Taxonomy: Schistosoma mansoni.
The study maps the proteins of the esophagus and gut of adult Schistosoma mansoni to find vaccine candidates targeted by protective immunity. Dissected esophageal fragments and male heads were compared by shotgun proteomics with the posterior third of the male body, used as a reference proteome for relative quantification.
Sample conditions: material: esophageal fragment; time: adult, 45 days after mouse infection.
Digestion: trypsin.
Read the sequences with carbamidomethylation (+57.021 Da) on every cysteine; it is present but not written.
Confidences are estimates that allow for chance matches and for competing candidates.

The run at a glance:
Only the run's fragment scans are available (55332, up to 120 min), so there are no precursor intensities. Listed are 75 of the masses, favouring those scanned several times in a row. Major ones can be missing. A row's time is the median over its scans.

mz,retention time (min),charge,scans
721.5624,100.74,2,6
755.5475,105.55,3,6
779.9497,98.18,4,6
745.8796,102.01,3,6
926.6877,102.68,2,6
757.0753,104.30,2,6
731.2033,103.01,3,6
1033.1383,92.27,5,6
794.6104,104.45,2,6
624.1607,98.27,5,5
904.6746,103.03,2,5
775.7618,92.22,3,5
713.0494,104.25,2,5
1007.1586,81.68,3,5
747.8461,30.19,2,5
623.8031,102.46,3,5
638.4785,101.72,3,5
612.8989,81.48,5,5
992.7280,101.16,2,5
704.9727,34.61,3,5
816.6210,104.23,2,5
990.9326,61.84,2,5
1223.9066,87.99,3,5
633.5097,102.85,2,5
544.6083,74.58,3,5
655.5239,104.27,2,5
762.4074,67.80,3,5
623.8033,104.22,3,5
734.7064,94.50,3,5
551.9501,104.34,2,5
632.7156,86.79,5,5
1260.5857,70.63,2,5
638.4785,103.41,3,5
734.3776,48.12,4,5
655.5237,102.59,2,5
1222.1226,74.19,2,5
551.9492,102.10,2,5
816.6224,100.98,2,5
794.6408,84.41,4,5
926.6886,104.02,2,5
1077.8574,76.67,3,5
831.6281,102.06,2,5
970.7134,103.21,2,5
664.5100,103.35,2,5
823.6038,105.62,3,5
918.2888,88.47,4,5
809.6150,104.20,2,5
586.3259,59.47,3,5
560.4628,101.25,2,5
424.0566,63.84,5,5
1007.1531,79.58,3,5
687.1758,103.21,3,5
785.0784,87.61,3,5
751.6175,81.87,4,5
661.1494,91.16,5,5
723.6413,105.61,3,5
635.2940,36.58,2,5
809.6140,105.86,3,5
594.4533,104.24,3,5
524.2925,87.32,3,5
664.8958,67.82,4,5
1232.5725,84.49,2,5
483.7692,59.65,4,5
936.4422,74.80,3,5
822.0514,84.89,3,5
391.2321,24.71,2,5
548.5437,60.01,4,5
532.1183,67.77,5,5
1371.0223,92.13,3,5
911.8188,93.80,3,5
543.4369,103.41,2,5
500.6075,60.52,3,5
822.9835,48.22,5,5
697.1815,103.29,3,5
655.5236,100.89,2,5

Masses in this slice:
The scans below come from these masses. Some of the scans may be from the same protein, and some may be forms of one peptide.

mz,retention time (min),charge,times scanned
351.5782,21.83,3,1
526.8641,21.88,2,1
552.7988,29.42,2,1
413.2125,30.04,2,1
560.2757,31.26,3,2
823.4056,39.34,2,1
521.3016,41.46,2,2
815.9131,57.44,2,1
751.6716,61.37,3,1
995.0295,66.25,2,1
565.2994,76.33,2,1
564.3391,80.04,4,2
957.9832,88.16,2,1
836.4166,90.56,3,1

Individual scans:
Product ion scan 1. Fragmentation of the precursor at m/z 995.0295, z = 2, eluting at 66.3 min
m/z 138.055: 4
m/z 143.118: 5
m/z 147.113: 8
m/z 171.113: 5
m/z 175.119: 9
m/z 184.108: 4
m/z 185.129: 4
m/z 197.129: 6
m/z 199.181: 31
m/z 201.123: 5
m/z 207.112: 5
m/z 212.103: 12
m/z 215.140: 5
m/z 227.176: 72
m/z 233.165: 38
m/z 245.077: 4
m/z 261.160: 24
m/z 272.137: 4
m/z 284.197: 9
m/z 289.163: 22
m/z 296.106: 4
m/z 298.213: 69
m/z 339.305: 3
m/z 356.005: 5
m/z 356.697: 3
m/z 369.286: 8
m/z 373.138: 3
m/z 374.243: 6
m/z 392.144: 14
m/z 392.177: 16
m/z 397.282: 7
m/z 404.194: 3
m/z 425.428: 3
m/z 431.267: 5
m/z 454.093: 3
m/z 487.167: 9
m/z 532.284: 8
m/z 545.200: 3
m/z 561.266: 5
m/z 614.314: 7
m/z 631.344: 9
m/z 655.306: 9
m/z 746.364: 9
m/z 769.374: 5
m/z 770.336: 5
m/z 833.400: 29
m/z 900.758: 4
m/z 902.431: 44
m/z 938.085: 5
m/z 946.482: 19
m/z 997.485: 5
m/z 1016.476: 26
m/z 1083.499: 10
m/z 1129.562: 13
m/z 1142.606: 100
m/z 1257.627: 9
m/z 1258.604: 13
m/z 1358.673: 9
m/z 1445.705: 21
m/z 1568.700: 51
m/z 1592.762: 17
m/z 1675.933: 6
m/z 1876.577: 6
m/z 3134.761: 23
Peptide candidates:
  ILAVFSTDPVLSDQELNK - 99%
From: Complex I assembly factor TIMMDC1, mitochondrial (G4VH19)
Annotated peaks:
y(10) 1142.606
b(2) 227.176
b(3) 298.213
a(2) 199.181
y(7) 833.400
y(2) 261.160
y(13) 1445.705
y(8) 946.482
y(14) 1592.762
y(12) 1358.673
y(6) 746.364
y(5) 631.344
internal-LAV 284.197
y(11) 1257.627
a(4) 369.286
y(1) 147.113
y(5)-17 614.314
b(4) 397.282
internal-PV 197.129
y(3) 374.243
internal-AV-28 143.118
internal-LS 201.123
internal-LAVF 431.267
internal-AV 171.113
internal-LA 185.129
internal-DQE 373.138

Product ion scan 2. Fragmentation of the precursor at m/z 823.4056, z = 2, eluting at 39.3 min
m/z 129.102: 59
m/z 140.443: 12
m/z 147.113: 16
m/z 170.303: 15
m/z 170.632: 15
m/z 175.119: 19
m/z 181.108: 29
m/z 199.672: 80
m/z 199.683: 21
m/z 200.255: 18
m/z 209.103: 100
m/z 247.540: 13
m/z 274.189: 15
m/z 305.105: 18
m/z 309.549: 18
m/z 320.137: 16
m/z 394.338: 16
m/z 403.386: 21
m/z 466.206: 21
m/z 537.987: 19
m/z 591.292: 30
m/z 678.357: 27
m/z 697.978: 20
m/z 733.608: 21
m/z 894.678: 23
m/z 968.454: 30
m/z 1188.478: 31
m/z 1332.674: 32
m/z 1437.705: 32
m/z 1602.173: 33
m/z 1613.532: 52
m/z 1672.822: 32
Peptide candidates:
  HAEGALVVYDVGCQK - 90%
From: Rab, putative (A0A3Q0KSM1)
Annotated peaks:
b(2) 209.103
y(1)-18 129.102
y(13) 1437.705
y(5) 591.292
y(8) 968.454
a(2) 181.108
b(7) 678.357
b(5) 466.206
y(1) 147.113
b(3)-18 320.137

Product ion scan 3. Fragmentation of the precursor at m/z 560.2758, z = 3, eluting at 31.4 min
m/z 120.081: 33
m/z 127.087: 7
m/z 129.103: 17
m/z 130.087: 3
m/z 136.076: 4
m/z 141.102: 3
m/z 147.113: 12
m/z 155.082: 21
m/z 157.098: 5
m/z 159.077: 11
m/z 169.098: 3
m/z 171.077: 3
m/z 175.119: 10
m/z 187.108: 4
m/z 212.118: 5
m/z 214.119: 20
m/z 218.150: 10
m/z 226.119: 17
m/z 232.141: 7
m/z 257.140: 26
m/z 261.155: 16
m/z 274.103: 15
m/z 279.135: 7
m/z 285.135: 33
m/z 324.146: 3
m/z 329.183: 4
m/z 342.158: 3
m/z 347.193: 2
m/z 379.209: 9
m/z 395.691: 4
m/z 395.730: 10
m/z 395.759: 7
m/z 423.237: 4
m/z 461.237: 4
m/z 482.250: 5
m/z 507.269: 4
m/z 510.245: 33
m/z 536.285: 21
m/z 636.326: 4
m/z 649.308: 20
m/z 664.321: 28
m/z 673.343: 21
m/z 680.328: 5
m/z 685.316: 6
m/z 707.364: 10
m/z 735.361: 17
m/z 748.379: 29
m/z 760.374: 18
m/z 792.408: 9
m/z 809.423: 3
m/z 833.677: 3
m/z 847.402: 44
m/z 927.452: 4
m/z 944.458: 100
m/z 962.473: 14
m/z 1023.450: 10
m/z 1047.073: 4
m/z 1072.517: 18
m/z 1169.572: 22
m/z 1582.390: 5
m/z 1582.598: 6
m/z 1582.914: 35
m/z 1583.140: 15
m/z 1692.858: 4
Peptide candidates:
  HFGPAPGAPSSHTRPY - 99%
From: 60S ribosomal protein L18, putative (G4LUU2)
Annotated peaks:
y(8) 944.458
y(7) 847.402
Imm-F 120.081
b(2) 285.135
b(5) 510.245
b(7) 664.321
a(2) 257.140
y(11) 1169.572
y(4) 536.285
y(5) 673.343
internal-GP 155.082
y(6) 760.374
y(10) 1072.517
internal-GPA 226.119
b(8) 735.361
a(8) 707.364
y(2) 279.135
internal-GP-28 127.087
a(5) 482.250
Imm-Y 136.076
a(7) 636.326
b(3)-18 324.146
internal-PA 169.098
b(3) 342.158
internal-PA-28 141.102

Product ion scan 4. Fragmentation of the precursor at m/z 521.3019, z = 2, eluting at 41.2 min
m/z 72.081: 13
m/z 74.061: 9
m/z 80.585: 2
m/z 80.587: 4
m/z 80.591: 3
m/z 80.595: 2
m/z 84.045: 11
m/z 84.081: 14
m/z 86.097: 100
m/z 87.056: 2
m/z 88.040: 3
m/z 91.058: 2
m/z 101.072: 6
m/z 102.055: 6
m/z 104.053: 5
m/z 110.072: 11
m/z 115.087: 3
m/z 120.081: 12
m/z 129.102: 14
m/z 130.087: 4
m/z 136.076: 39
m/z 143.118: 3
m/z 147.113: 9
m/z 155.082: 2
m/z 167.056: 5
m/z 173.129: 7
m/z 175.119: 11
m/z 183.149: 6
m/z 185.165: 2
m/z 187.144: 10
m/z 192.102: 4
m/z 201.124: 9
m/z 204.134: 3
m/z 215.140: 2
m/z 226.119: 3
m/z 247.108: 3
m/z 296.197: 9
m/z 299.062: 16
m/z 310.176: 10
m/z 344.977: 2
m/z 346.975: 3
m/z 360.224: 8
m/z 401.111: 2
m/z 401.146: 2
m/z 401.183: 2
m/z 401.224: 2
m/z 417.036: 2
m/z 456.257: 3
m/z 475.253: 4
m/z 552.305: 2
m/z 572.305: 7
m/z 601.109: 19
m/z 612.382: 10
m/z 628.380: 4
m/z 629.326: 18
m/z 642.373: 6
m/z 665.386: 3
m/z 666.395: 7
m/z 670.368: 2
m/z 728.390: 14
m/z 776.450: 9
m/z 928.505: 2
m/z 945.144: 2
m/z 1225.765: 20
Peptide candidates:
  ISIVGPN(+0.98)GVGK - 99%
From: ATP-binding cassette sub-family F member 1 (C4QJ35)
Annotated peaks:
Imm-L/I 86.097
y(7) 629.326
y(8) 728.390
Imm-K-17 84.081
y(1)-18 129.102
Imm-V 72.081
y(1) 147.113
b(3)-18 296.197
b(2) 201.124
y(4) 360.224
a(2) 173.129
y(6) 572.305
y(1)-17 130.087
y(5) 475.253
y(2) 204.134
y(10) 928.505

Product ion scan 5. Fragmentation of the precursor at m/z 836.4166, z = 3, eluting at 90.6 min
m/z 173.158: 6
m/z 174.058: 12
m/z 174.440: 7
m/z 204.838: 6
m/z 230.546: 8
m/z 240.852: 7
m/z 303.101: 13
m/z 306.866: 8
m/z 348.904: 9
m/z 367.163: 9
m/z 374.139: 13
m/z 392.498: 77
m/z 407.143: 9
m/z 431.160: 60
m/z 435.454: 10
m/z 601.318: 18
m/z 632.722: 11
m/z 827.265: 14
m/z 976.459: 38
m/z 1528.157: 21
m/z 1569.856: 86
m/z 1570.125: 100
Peptide candidates:
  (+42.01)-MEAGLLVSAQTLQFPDYPDIEK - 90%
From: Putative elongation factor-1 beta,delta (A0A3Q0KBP0)
Annotated peaks:
b(4) 431.160
y(8) 976.459
y(5) 601.318
b(3) 374.139
b(2) 303.101
b(1) 174.058

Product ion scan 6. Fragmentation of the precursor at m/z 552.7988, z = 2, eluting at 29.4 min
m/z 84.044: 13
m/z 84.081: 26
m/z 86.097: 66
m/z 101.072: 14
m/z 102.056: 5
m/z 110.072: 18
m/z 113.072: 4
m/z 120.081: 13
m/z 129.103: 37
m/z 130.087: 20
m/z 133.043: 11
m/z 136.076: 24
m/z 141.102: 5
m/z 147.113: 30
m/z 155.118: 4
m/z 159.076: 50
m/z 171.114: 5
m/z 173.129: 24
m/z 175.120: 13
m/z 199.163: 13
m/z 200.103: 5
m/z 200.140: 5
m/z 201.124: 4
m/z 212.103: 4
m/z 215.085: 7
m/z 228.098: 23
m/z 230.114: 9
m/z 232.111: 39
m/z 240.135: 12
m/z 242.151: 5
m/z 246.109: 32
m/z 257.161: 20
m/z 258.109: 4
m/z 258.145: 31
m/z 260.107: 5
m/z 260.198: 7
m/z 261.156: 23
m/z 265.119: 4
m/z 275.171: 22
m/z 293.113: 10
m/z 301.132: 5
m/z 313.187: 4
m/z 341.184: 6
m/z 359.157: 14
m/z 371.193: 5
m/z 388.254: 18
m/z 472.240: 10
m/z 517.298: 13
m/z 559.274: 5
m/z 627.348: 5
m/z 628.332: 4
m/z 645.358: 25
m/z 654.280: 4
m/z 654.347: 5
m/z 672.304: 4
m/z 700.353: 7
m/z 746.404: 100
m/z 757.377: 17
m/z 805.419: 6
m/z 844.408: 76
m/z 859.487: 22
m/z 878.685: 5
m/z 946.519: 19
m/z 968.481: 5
Peptide candidates:
  TGSLTQEIQK - 99%
From: Putative elongation factor-1 beta,delta (A0A3Q0KBP0)
Annotated peaks:
y(6) 746.404
Imm-L/I 86.097
b(2) 159.076
y(1)-18 129.103
b(3) 246.109
y(2)-17 258.145
y(1) 147.113
Imm-K-17 84.081
y(5) 645.358
internal-SL-28 173.129
b(3)-18 228.098
y(2) 275.171
y(7) 859.487
y(1)-17 130.087
y(2)-18 257.161
y(8) 946.519
y(3) 388.254
Imm-Q 101.072
internal-TQE 359.157
y(4) 517.298
Imm-E-18 84.044
internal-LTQE 472.240
internal-TQ 230.114
b(4)-18 341.184
internal-QEI 371.193
internal-IQ 242.151
Imm-E 102.056
y(5)-18 627.348
internal-SL 201.124
internal-TQ-18 212.103
y(5)-17 628.332
internal-QE 258.109

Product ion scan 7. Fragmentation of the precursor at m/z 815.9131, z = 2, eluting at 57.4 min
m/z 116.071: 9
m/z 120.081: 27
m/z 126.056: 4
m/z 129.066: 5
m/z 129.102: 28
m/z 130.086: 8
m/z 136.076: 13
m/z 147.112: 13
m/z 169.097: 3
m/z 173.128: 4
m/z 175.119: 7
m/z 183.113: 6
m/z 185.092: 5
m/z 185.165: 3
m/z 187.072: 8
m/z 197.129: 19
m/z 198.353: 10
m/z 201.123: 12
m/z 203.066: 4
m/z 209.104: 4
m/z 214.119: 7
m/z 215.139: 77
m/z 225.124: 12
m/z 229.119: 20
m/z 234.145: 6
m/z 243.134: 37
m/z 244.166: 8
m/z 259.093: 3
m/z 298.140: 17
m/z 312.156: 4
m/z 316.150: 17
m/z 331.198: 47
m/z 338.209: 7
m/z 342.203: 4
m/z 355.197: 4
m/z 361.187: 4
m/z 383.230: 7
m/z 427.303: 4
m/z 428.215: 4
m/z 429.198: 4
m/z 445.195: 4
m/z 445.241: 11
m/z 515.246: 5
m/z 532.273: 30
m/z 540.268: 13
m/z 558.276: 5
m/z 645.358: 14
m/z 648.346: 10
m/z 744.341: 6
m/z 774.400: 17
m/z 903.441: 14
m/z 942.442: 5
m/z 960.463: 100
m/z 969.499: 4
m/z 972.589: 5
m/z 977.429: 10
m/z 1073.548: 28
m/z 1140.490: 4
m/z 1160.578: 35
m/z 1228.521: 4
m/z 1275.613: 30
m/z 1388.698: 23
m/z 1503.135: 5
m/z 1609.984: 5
Peptide candidates:
  EILDSLGEEISNPSK - 99%
From: ATP-binding cassette sub-family F member 1 (C4QJ35)
Annotated peaks:
y(9) 960.463
a(2) 215.139
y(3) 331.198
b(2) 243.134
y(11) 1160.578
y(12) 1275.613
y(5) 532.273
y(10) 1073.548
y(1)-18 129.102
y(13) 1388.698
internal-LD 229.119
internal-LDS-18 298.140
internal-LDS 316.150
y(7) 774.400
y(8) 903.441
y(6) 645.358
b(5)-18 540.268
y(1) 147.112
b(2)-18 225.124
internal-SL 201.123
y(4) 445.241
y(1)-17 130.086
internal-GE 187.072
b(3)-18 338.209
y(2) 234.145
internal-SL-18 183.113
b(5) 558.276
y(5)-17 515.246
internal-PS 185.092
internal-SL-28 173.128
y(4)-17 428.215
internal-ILD 342.203
internal-DS 203.066
internal-LGEE 429.198
internal-EE 259.093

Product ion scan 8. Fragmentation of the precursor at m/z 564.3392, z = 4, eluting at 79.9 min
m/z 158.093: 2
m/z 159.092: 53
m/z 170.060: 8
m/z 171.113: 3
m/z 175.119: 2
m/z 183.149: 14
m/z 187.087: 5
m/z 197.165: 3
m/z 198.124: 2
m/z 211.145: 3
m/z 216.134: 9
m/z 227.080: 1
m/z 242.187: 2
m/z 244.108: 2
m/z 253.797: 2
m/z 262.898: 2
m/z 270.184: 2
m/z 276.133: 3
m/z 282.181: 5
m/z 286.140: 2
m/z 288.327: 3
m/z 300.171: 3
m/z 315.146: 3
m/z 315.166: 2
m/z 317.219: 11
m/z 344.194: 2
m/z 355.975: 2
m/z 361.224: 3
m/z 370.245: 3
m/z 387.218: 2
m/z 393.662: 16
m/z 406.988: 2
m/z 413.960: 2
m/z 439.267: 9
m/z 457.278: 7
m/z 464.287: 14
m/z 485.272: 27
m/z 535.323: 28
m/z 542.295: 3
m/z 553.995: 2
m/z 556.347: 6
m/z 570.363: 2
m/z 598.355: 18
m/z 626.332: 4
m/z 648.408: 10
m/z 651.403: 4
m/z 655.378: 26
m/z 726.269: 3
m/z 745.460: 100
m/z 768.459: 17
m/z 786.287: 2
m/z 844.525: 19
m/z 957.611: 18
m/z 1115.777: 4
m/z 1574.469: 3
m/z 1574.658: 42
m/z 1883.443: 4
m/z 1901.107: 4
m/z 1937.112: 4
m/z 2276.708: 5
Peptide candidates:
  GIKADGLLWGASKLVPIAFGIK - 99%
From: Putative elongation factor-1 beta,delta (A0A3Q0KBP0)
Annotated peaks:
y(7) 745.460
Imm-W 159.092
y(5) 535.323
b(5) 485.272
b(7) 655.378
y(8) 844.525
y(9) 957.611
b(8) 768.459
y(4) 464.287
internal-PI-28 183.149
y(3) 317.219
y(6) 648.408
internal-SK 216.134
a(5) 457.278
b(3)-17 282.181
b(4) 370.245
internal-PI 211.145
b(6) 542.295
b(2) 171.113
internal-LW 300.171
internal-AFG 276.133
internal-WGA 315.146
y(2)-18 242.187
internal-GASK 344.194
internal-SK-18 198.124
internal-DGL 286.140
internal-WG 244.108
internal-KAD 315.166

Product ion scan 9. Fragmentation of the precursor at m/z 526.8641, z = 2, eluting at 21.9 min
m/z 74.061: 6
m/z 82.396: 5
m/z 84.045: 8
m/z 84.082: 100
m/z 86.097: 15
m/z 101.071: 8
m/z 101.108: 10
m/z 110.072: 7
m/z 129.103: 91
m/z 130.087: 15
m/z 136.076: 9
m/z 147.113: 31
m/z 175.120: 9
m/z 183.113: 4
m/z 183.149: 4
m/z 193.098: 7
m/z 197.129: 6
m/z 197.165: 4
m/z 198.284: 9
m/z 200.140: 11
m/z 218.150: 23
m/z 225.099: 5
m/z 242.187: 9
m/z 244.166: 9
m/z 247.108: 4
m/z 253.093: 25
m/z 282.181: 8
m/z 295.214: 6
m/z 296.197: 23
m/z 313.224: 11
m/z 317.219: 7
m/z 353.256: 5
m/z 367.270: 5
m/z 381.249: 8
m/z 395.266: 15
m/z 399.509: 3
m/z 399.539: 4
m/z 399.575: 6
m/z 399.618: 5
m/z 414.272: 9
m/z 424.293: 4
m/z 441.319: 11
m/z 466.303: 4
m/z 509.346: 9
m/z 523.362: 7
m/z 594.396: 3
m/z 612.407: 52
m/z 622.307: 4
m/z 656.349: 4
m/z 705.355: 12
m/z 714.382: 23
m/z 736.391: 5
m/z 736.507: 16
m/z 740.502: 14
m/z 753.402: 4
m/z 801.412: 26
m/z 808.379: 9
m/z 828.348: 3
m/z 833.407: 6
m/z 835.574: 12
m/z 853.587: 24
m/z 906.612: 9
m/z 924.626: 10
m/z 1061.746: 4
Peptide candidates:
  KALKPVVVAK - 99%
From: Putative elongation factor-1 beta,delta (A0A3Q0KBP0)
Annotated peaks:
Imm-K-17 84.082
y(1)-18 129.103
y(6) 612.407
y(1) 147.113
y(8) 853.587
y(2) 218.150
b(3)-17 296.197
b(7) 736.507
y(1)-17 130.087
Imm-L/I 86.097
internal-PVVV 395.266
y(7) 740.502
b(8) 835.574
b(4) 441.319
b(3) 313.224
b(2) 200.140
y(9) 924.626
a(1) 101.108
b(9) 906.612
y(3) 317.219
b(3)-18 295.214
b(2)-17 183.113
internal-PVVVA 466.303
b(4)-17 424.293

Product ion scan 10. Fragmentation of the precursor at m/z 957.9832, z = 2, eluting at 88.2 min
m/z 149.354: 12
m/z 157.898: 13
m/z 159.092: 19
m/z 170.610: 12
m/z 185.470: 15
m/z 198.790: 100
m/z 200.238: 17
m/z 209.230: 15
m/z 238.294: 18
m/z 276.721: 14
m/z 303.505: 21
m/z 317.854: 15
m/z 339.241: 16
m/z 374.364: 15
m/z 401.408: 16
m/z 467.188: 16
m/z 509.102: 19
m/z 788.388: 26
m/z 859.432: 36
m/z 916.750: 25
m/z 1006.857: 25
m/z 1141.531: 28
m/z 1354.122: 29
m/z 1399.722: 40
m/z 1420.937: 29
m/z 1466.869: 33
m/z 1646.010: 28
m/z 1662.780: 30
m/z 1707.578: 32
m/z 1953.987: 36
Peptide candidates:
  DLTWIDNVVAGIAEQDR - 60%
  something else - 40%
From: m7GpppX diphosphatase (A0A3Q0KRY6), if the peptide is right
Annotated peaks:
y(13) 1399.722
y(8) 859.432
y(7) 788.388
Imm-W 159.092

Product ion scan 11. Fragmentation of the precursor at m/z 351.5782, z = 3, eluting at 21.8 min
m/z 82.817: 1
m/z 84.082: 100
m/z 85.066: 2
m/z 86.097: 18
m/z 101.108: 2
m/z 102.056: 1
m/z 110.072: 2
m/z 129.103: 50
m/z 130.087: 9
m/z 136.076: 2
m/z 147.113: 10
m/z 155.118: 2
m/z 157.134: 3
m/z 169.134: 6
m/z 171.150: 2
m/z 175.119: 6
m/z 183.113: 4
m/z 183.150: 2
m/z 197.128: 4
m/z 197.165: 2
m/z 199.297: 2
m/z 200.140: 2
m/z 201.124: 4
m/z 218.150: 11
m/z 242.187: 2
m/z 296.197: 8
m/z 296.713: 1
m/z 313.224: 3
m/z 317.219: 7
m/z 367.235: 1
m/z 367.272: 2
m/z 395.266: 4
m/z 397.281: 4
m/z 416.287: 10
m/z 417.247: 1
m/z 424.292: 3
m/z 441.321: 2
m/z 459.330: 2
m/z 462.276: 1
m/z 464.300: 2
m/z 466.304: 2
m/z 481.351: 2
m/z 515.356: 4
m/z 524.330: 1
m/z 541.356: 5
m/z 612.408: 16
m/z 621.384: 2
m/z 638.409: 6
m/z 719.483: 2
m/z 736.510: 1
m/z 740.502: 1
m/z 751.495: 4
The same neutral mass as scan 9, at another charge and at about the same time. Recurring here: scan 9's b(3), b(4), b(7), y(1), y(2), y(3), y(6) and y(7).
Peptide candidates:
  KALKPVVVAK - 99%
From: Putative elongation factor-1 beta,delta (A0A3Q0KBP0)
Annotated peaks:
Imm-K-17 84.082
y(1)-18 129.103
Imm-L/I 86.097
y(6) 612.408
y(2) 218.150
y(4) 416.287
y(1) 147.113
y(1)-17 130.087
b(3)-17 296.197
y(3) 317.219
internal-PVVV 395.266
y(2)-17 201.124
b(2)-17 183.113
y(5) 515.356
b(3) 313.224
b(4)-17 424.292
b(2) 200.140
internal-PVVVA 466.304
b(4) 441.321
b(7)-17 719.483
a(1) 101.108
y(7) 740.502
b(7) 736.510

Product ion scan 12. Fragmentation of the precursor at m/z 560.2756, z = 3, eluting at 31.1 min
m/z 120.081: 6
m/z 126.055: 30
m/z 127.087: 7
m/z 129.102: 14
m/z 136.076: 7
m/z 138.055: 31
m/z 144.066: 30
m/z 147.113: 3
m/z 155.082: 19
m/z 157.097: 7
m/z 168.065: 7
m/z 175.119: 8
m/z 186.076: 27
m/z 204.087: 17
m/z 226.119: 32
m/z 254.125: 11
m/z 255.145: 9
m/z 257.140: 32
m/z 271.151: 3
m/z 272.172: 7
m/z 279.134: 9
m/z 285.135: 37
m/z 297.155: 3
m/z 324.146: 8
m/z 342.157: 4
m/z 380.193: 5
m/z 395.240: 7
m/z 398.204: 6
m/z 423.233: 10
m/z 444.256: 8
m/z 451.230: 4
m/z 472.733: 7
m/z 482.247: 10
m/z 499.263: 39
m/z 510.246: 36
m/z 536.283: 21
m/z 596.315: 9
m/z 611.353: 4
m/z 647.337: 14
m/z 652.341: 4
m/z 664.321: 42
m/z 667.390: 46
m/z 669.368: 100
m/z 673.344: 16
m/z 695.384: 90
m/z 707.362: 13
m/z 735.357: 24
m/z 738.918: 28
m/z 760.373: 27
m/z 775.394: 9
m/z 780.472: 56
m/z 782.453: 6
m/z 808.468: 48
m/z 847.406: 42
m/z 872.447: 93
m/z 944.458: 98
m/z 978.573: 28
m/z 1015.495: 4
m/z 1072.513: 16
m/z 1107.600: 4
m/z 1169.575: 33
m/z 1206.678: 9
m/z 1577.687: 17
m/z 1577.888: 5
The same precursor as scan 3 and at about the same time. Recurring here: that scan's y(2), y(4), y(5), y(6), y(7), y(8), y(10) and y(11).
Peptide candidates:
  HFGPAPGAPSSHTRPY - 99%
From: 60S ribosomal protein L18, putative (G4LUU2)
Annotated peaks:
y(8) 944.458
b(7) 664.321
y(7) 847.406
b(2) 285.135
b(5) 510.246
y(11) 1169.575
a(2) 257.140
internal-GPA 226.119
y(6) 760.373
b(8) 735.357
y(4) 536.283
y(5) 673.344
y(10) 1072.513
a(8) 707.362
internal-SHTR 482.247
y(2) 279.134
b(3)-18 324.146
y(8)^2+ 472.733
Imm-Y 136.076
Imm-F 120.081
y(9) 1015.495
b(3) 342.157
internal-APGA 297.155

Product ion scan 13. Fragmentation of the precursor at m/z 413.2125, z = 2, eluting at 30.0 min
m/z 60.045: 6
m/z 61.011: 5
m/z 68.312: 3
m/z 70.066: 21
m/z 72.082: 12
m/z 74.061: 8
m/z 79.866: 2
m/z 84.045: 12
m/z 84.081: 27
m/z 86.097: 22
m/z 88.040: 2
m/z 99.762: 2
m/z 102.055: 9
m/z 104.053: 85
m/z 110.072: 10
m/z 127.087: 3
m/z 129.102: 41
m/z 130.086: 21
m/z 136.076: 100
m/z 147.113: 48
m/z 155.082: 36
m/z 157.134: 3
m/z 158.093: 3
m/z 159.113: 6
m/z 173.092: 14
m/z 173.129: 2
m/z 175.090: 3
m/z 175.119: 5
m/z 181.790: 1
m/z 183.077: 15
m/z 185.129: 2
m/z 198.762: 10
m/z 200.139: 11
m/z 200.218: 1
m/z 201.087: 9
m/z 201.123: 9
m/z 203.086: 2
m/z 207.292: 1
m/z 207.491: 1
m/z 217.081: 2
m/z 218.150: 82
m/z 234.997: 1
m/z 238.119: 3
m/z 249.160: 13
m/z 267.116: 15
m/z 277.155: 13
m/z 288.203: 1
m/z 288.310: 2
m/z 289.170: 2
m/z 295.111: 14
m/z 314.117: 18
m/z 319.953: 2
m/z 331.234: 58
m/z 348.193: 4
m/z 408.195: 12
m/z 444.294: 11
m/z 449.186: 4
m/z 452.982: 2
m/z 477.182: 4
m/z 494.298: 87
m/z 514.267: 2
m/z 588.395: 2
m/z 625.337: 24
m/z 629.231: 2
Peptide candidates:
  EAMYLAK - 99%
From: Putative elongation factor-1 beta,delta (A0A3Q0KBP0)
Annotated peaks:
Imm-Y 136.076
y(4) 494.298
Imm-M 104.053
y(2) 218.150
y(3) 331.234
y(1) 147.113
y(1)-18 129.102
Imm-K-17 84.081
y(5) 625.337
Imm-L/I 86.097
y(1)-17 130.086
b(3)-18 314.117
internal-MY-28 267.116
b(2)-18 183.077
internal-MY 295.111
a(2) 173.092
internal-YL-28 249.160
internal-YL 277.155
internal-MYL 408.195
Imm-E-18 84.045
y(2)-18 200.139
a(1) 102.055
b(2) 201.087
y(2)-17 201.123
b(4)-18 477.182
internal-YLA 348.193
internal-AM-28 175.090
internal-LA-28 157.134
internal-LA 185.129
internal-AM 203.086

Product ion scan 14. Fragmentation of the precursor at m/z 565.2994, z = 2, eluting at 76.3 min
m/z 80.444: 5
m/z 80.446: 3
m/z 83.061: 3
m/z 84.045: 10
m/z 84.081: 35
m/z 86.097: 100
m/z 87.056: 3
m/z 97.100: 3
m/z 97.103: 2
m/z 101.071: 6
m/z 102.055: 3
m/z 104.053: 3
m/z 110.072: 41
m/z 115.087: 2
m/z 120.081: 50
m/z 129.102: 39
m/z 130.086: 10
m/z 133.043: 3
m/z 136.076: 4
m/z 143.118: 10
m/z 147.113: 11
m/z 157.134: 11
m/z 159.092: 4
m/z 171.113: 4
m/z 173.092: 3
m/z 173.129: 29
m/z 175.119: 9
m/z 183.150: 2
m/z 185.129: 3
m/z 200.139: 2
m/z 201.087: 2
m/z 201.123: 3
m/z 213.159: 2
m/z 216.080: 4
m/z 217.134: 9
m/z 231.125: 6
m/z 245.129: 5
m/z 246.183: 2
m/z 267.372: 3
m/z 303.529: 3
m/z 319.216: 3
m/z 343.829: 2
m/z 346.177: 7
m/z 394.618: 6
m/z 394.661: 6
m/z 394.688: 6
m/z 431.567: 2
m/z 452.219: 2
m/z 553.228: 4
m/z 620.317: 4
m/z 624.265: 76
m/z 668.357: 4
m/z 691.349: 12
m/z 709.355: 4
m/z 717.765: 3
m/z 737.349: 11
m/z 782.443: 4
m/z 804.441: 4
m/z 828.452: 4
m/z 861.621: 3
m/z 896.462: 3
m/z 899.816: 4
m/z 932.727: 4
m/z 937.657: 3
Peptide candidates: unidentified

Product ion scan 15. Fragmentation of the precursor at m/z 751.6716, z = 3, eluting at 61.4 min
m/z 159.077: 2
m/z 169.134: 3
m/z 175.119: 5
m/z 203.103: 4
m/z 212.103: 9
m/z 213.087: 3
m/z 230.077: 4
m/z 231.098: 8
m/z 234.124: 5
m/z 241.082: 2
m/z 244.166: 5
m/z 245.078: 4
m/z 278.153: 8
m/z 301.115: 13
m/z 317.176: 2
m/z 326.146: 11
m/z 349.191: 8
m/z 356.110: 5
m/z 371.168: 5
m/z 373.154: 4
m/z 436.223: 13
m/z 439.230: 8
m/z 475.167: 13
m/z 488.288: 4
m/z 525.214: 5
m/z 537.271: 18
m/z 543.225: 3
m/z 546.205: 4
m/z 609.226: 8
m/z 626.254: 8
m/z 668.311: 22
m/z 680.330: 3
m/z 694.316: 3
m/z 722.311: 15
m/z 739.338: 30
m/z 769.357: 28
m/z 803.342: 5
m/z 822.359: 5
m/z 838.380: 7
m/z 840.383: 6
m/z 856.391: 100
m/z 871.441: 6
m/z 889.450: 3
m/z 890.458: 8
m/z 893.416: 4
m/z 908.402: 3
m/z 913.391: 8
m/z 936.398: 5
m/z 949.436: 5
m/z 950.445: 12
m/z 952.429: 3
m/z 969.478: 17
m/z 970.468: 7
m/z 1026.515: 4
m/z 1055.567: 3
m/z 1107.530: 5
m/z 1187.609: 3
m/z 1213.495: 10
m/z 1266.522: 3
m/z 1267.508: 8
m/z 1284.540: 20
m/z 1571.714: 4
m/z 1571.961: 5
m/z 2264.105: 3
Peptide candidates:
  AGGDPNNITEEDAISTMTSAMK - 99%
From: Proteasome subunit beta (G4LYE6)
Annotated peaks:
y(8) 856.391
b(8) 739.338
y(7) 769.357
y(6) 668.311
b(13) 1284.540
y(5) 537.271
y(9) 969.478
b(8)-17 722.311
b(4) 301.115
internal-TEED 475.167
y(4) 436.223
y(6)-17^2+ 326.146
b(12) 1213.495
internal-PN 212.103
y(3) 349.191
y(2) 278.153
b(7)-17 609.226
internal-PNNI 439.230
b(7) 626.254
b(13)-17 1267.508
internal-TE 231.098
y(8)-18 838.380
b(9) 840.383
internal-TE-28 203.103
internal-ED 245.078
internal-GGD 230.077
internal-DP 213.087
b(13)-18 1266.522
internal-SA 159.077

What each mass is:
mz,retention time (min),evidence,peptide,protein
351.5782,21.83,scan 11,KALKPVVVAK,"Putative elongation factor-1 beta,delta (A0A3Q0KBP0)"
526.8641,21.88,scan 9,KALKPVVVAK,"Putative elongation factor-1 beta,delta (A0A3Q0KBP0)"
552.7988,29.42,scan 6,TGSLTQEIQK,"Putative elongation factor-1 beta,delta (A0A3Q0KBP0)"
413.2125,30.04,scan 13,EAMYLAK,"Putative elongation factor-1 beta,delta (A0A3Q0KBP0)"
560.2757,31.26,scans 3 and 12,HFGPAPGAPSSHTRPY,"60S ribosomal protein L18, putative (G4LUU2)"
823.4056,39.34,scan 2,HAEGALVVYDVGCQK,"Rab, putative (A0A3Q0KSM1)"
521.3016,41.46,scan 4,ISIVGPN(+0.98)GVGK,ATP-binding cassette sub-family F member 1 (C4QJ35)
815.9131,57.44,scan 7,EILDSLGEEISNPSK,ATP-binding cassette sub-family F member 1 (C4QJ35)
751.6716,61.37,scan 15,AGGDPNNITEEDAISTMTSAMK,Proteasome subunit beta (G4LYE6)
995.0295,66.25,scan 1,ILAVFSTDPVLSDQELNK,"Complex I assembly factor TIMMDC1, mitochondrial (G4VH19)"
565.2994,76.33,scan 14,unknown,-
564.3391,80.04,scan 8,GIKADGLLWGASKLVPIAFGIK,"Putative elongation factor-1 beta,delta (A0A3Q0KBP0)"
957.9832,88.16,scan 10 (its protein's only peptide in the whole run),DLTWIDNVVAGIAEQDR (uncertain),"m7GpppX diphosphatase (A0A3Q0KRY6), if the peptide is right (rests on one peptide)"
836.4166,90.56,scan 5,(+42.01)-MEAGLLVSAQTLQFPDYPDIEK,"Putative elongation factor-1 beta,delta (A0A3Q0KBP0)"

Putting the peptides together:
- Scans 4 and 7: 2 peptides of ATP-binding cassette sub-family F member 1 (C4QJ35). These scans cover residues 799-809 and 975-989 of its 998 residues.
- Scans 5, 6, 8, 9, 11 and 13: 5 peptides of Putative elongation factor-1 beta,delta (A0A3Q0KBP0). These scans cover residues 1-22, 42-51, 137-153 and 178-199 of its 239 residues.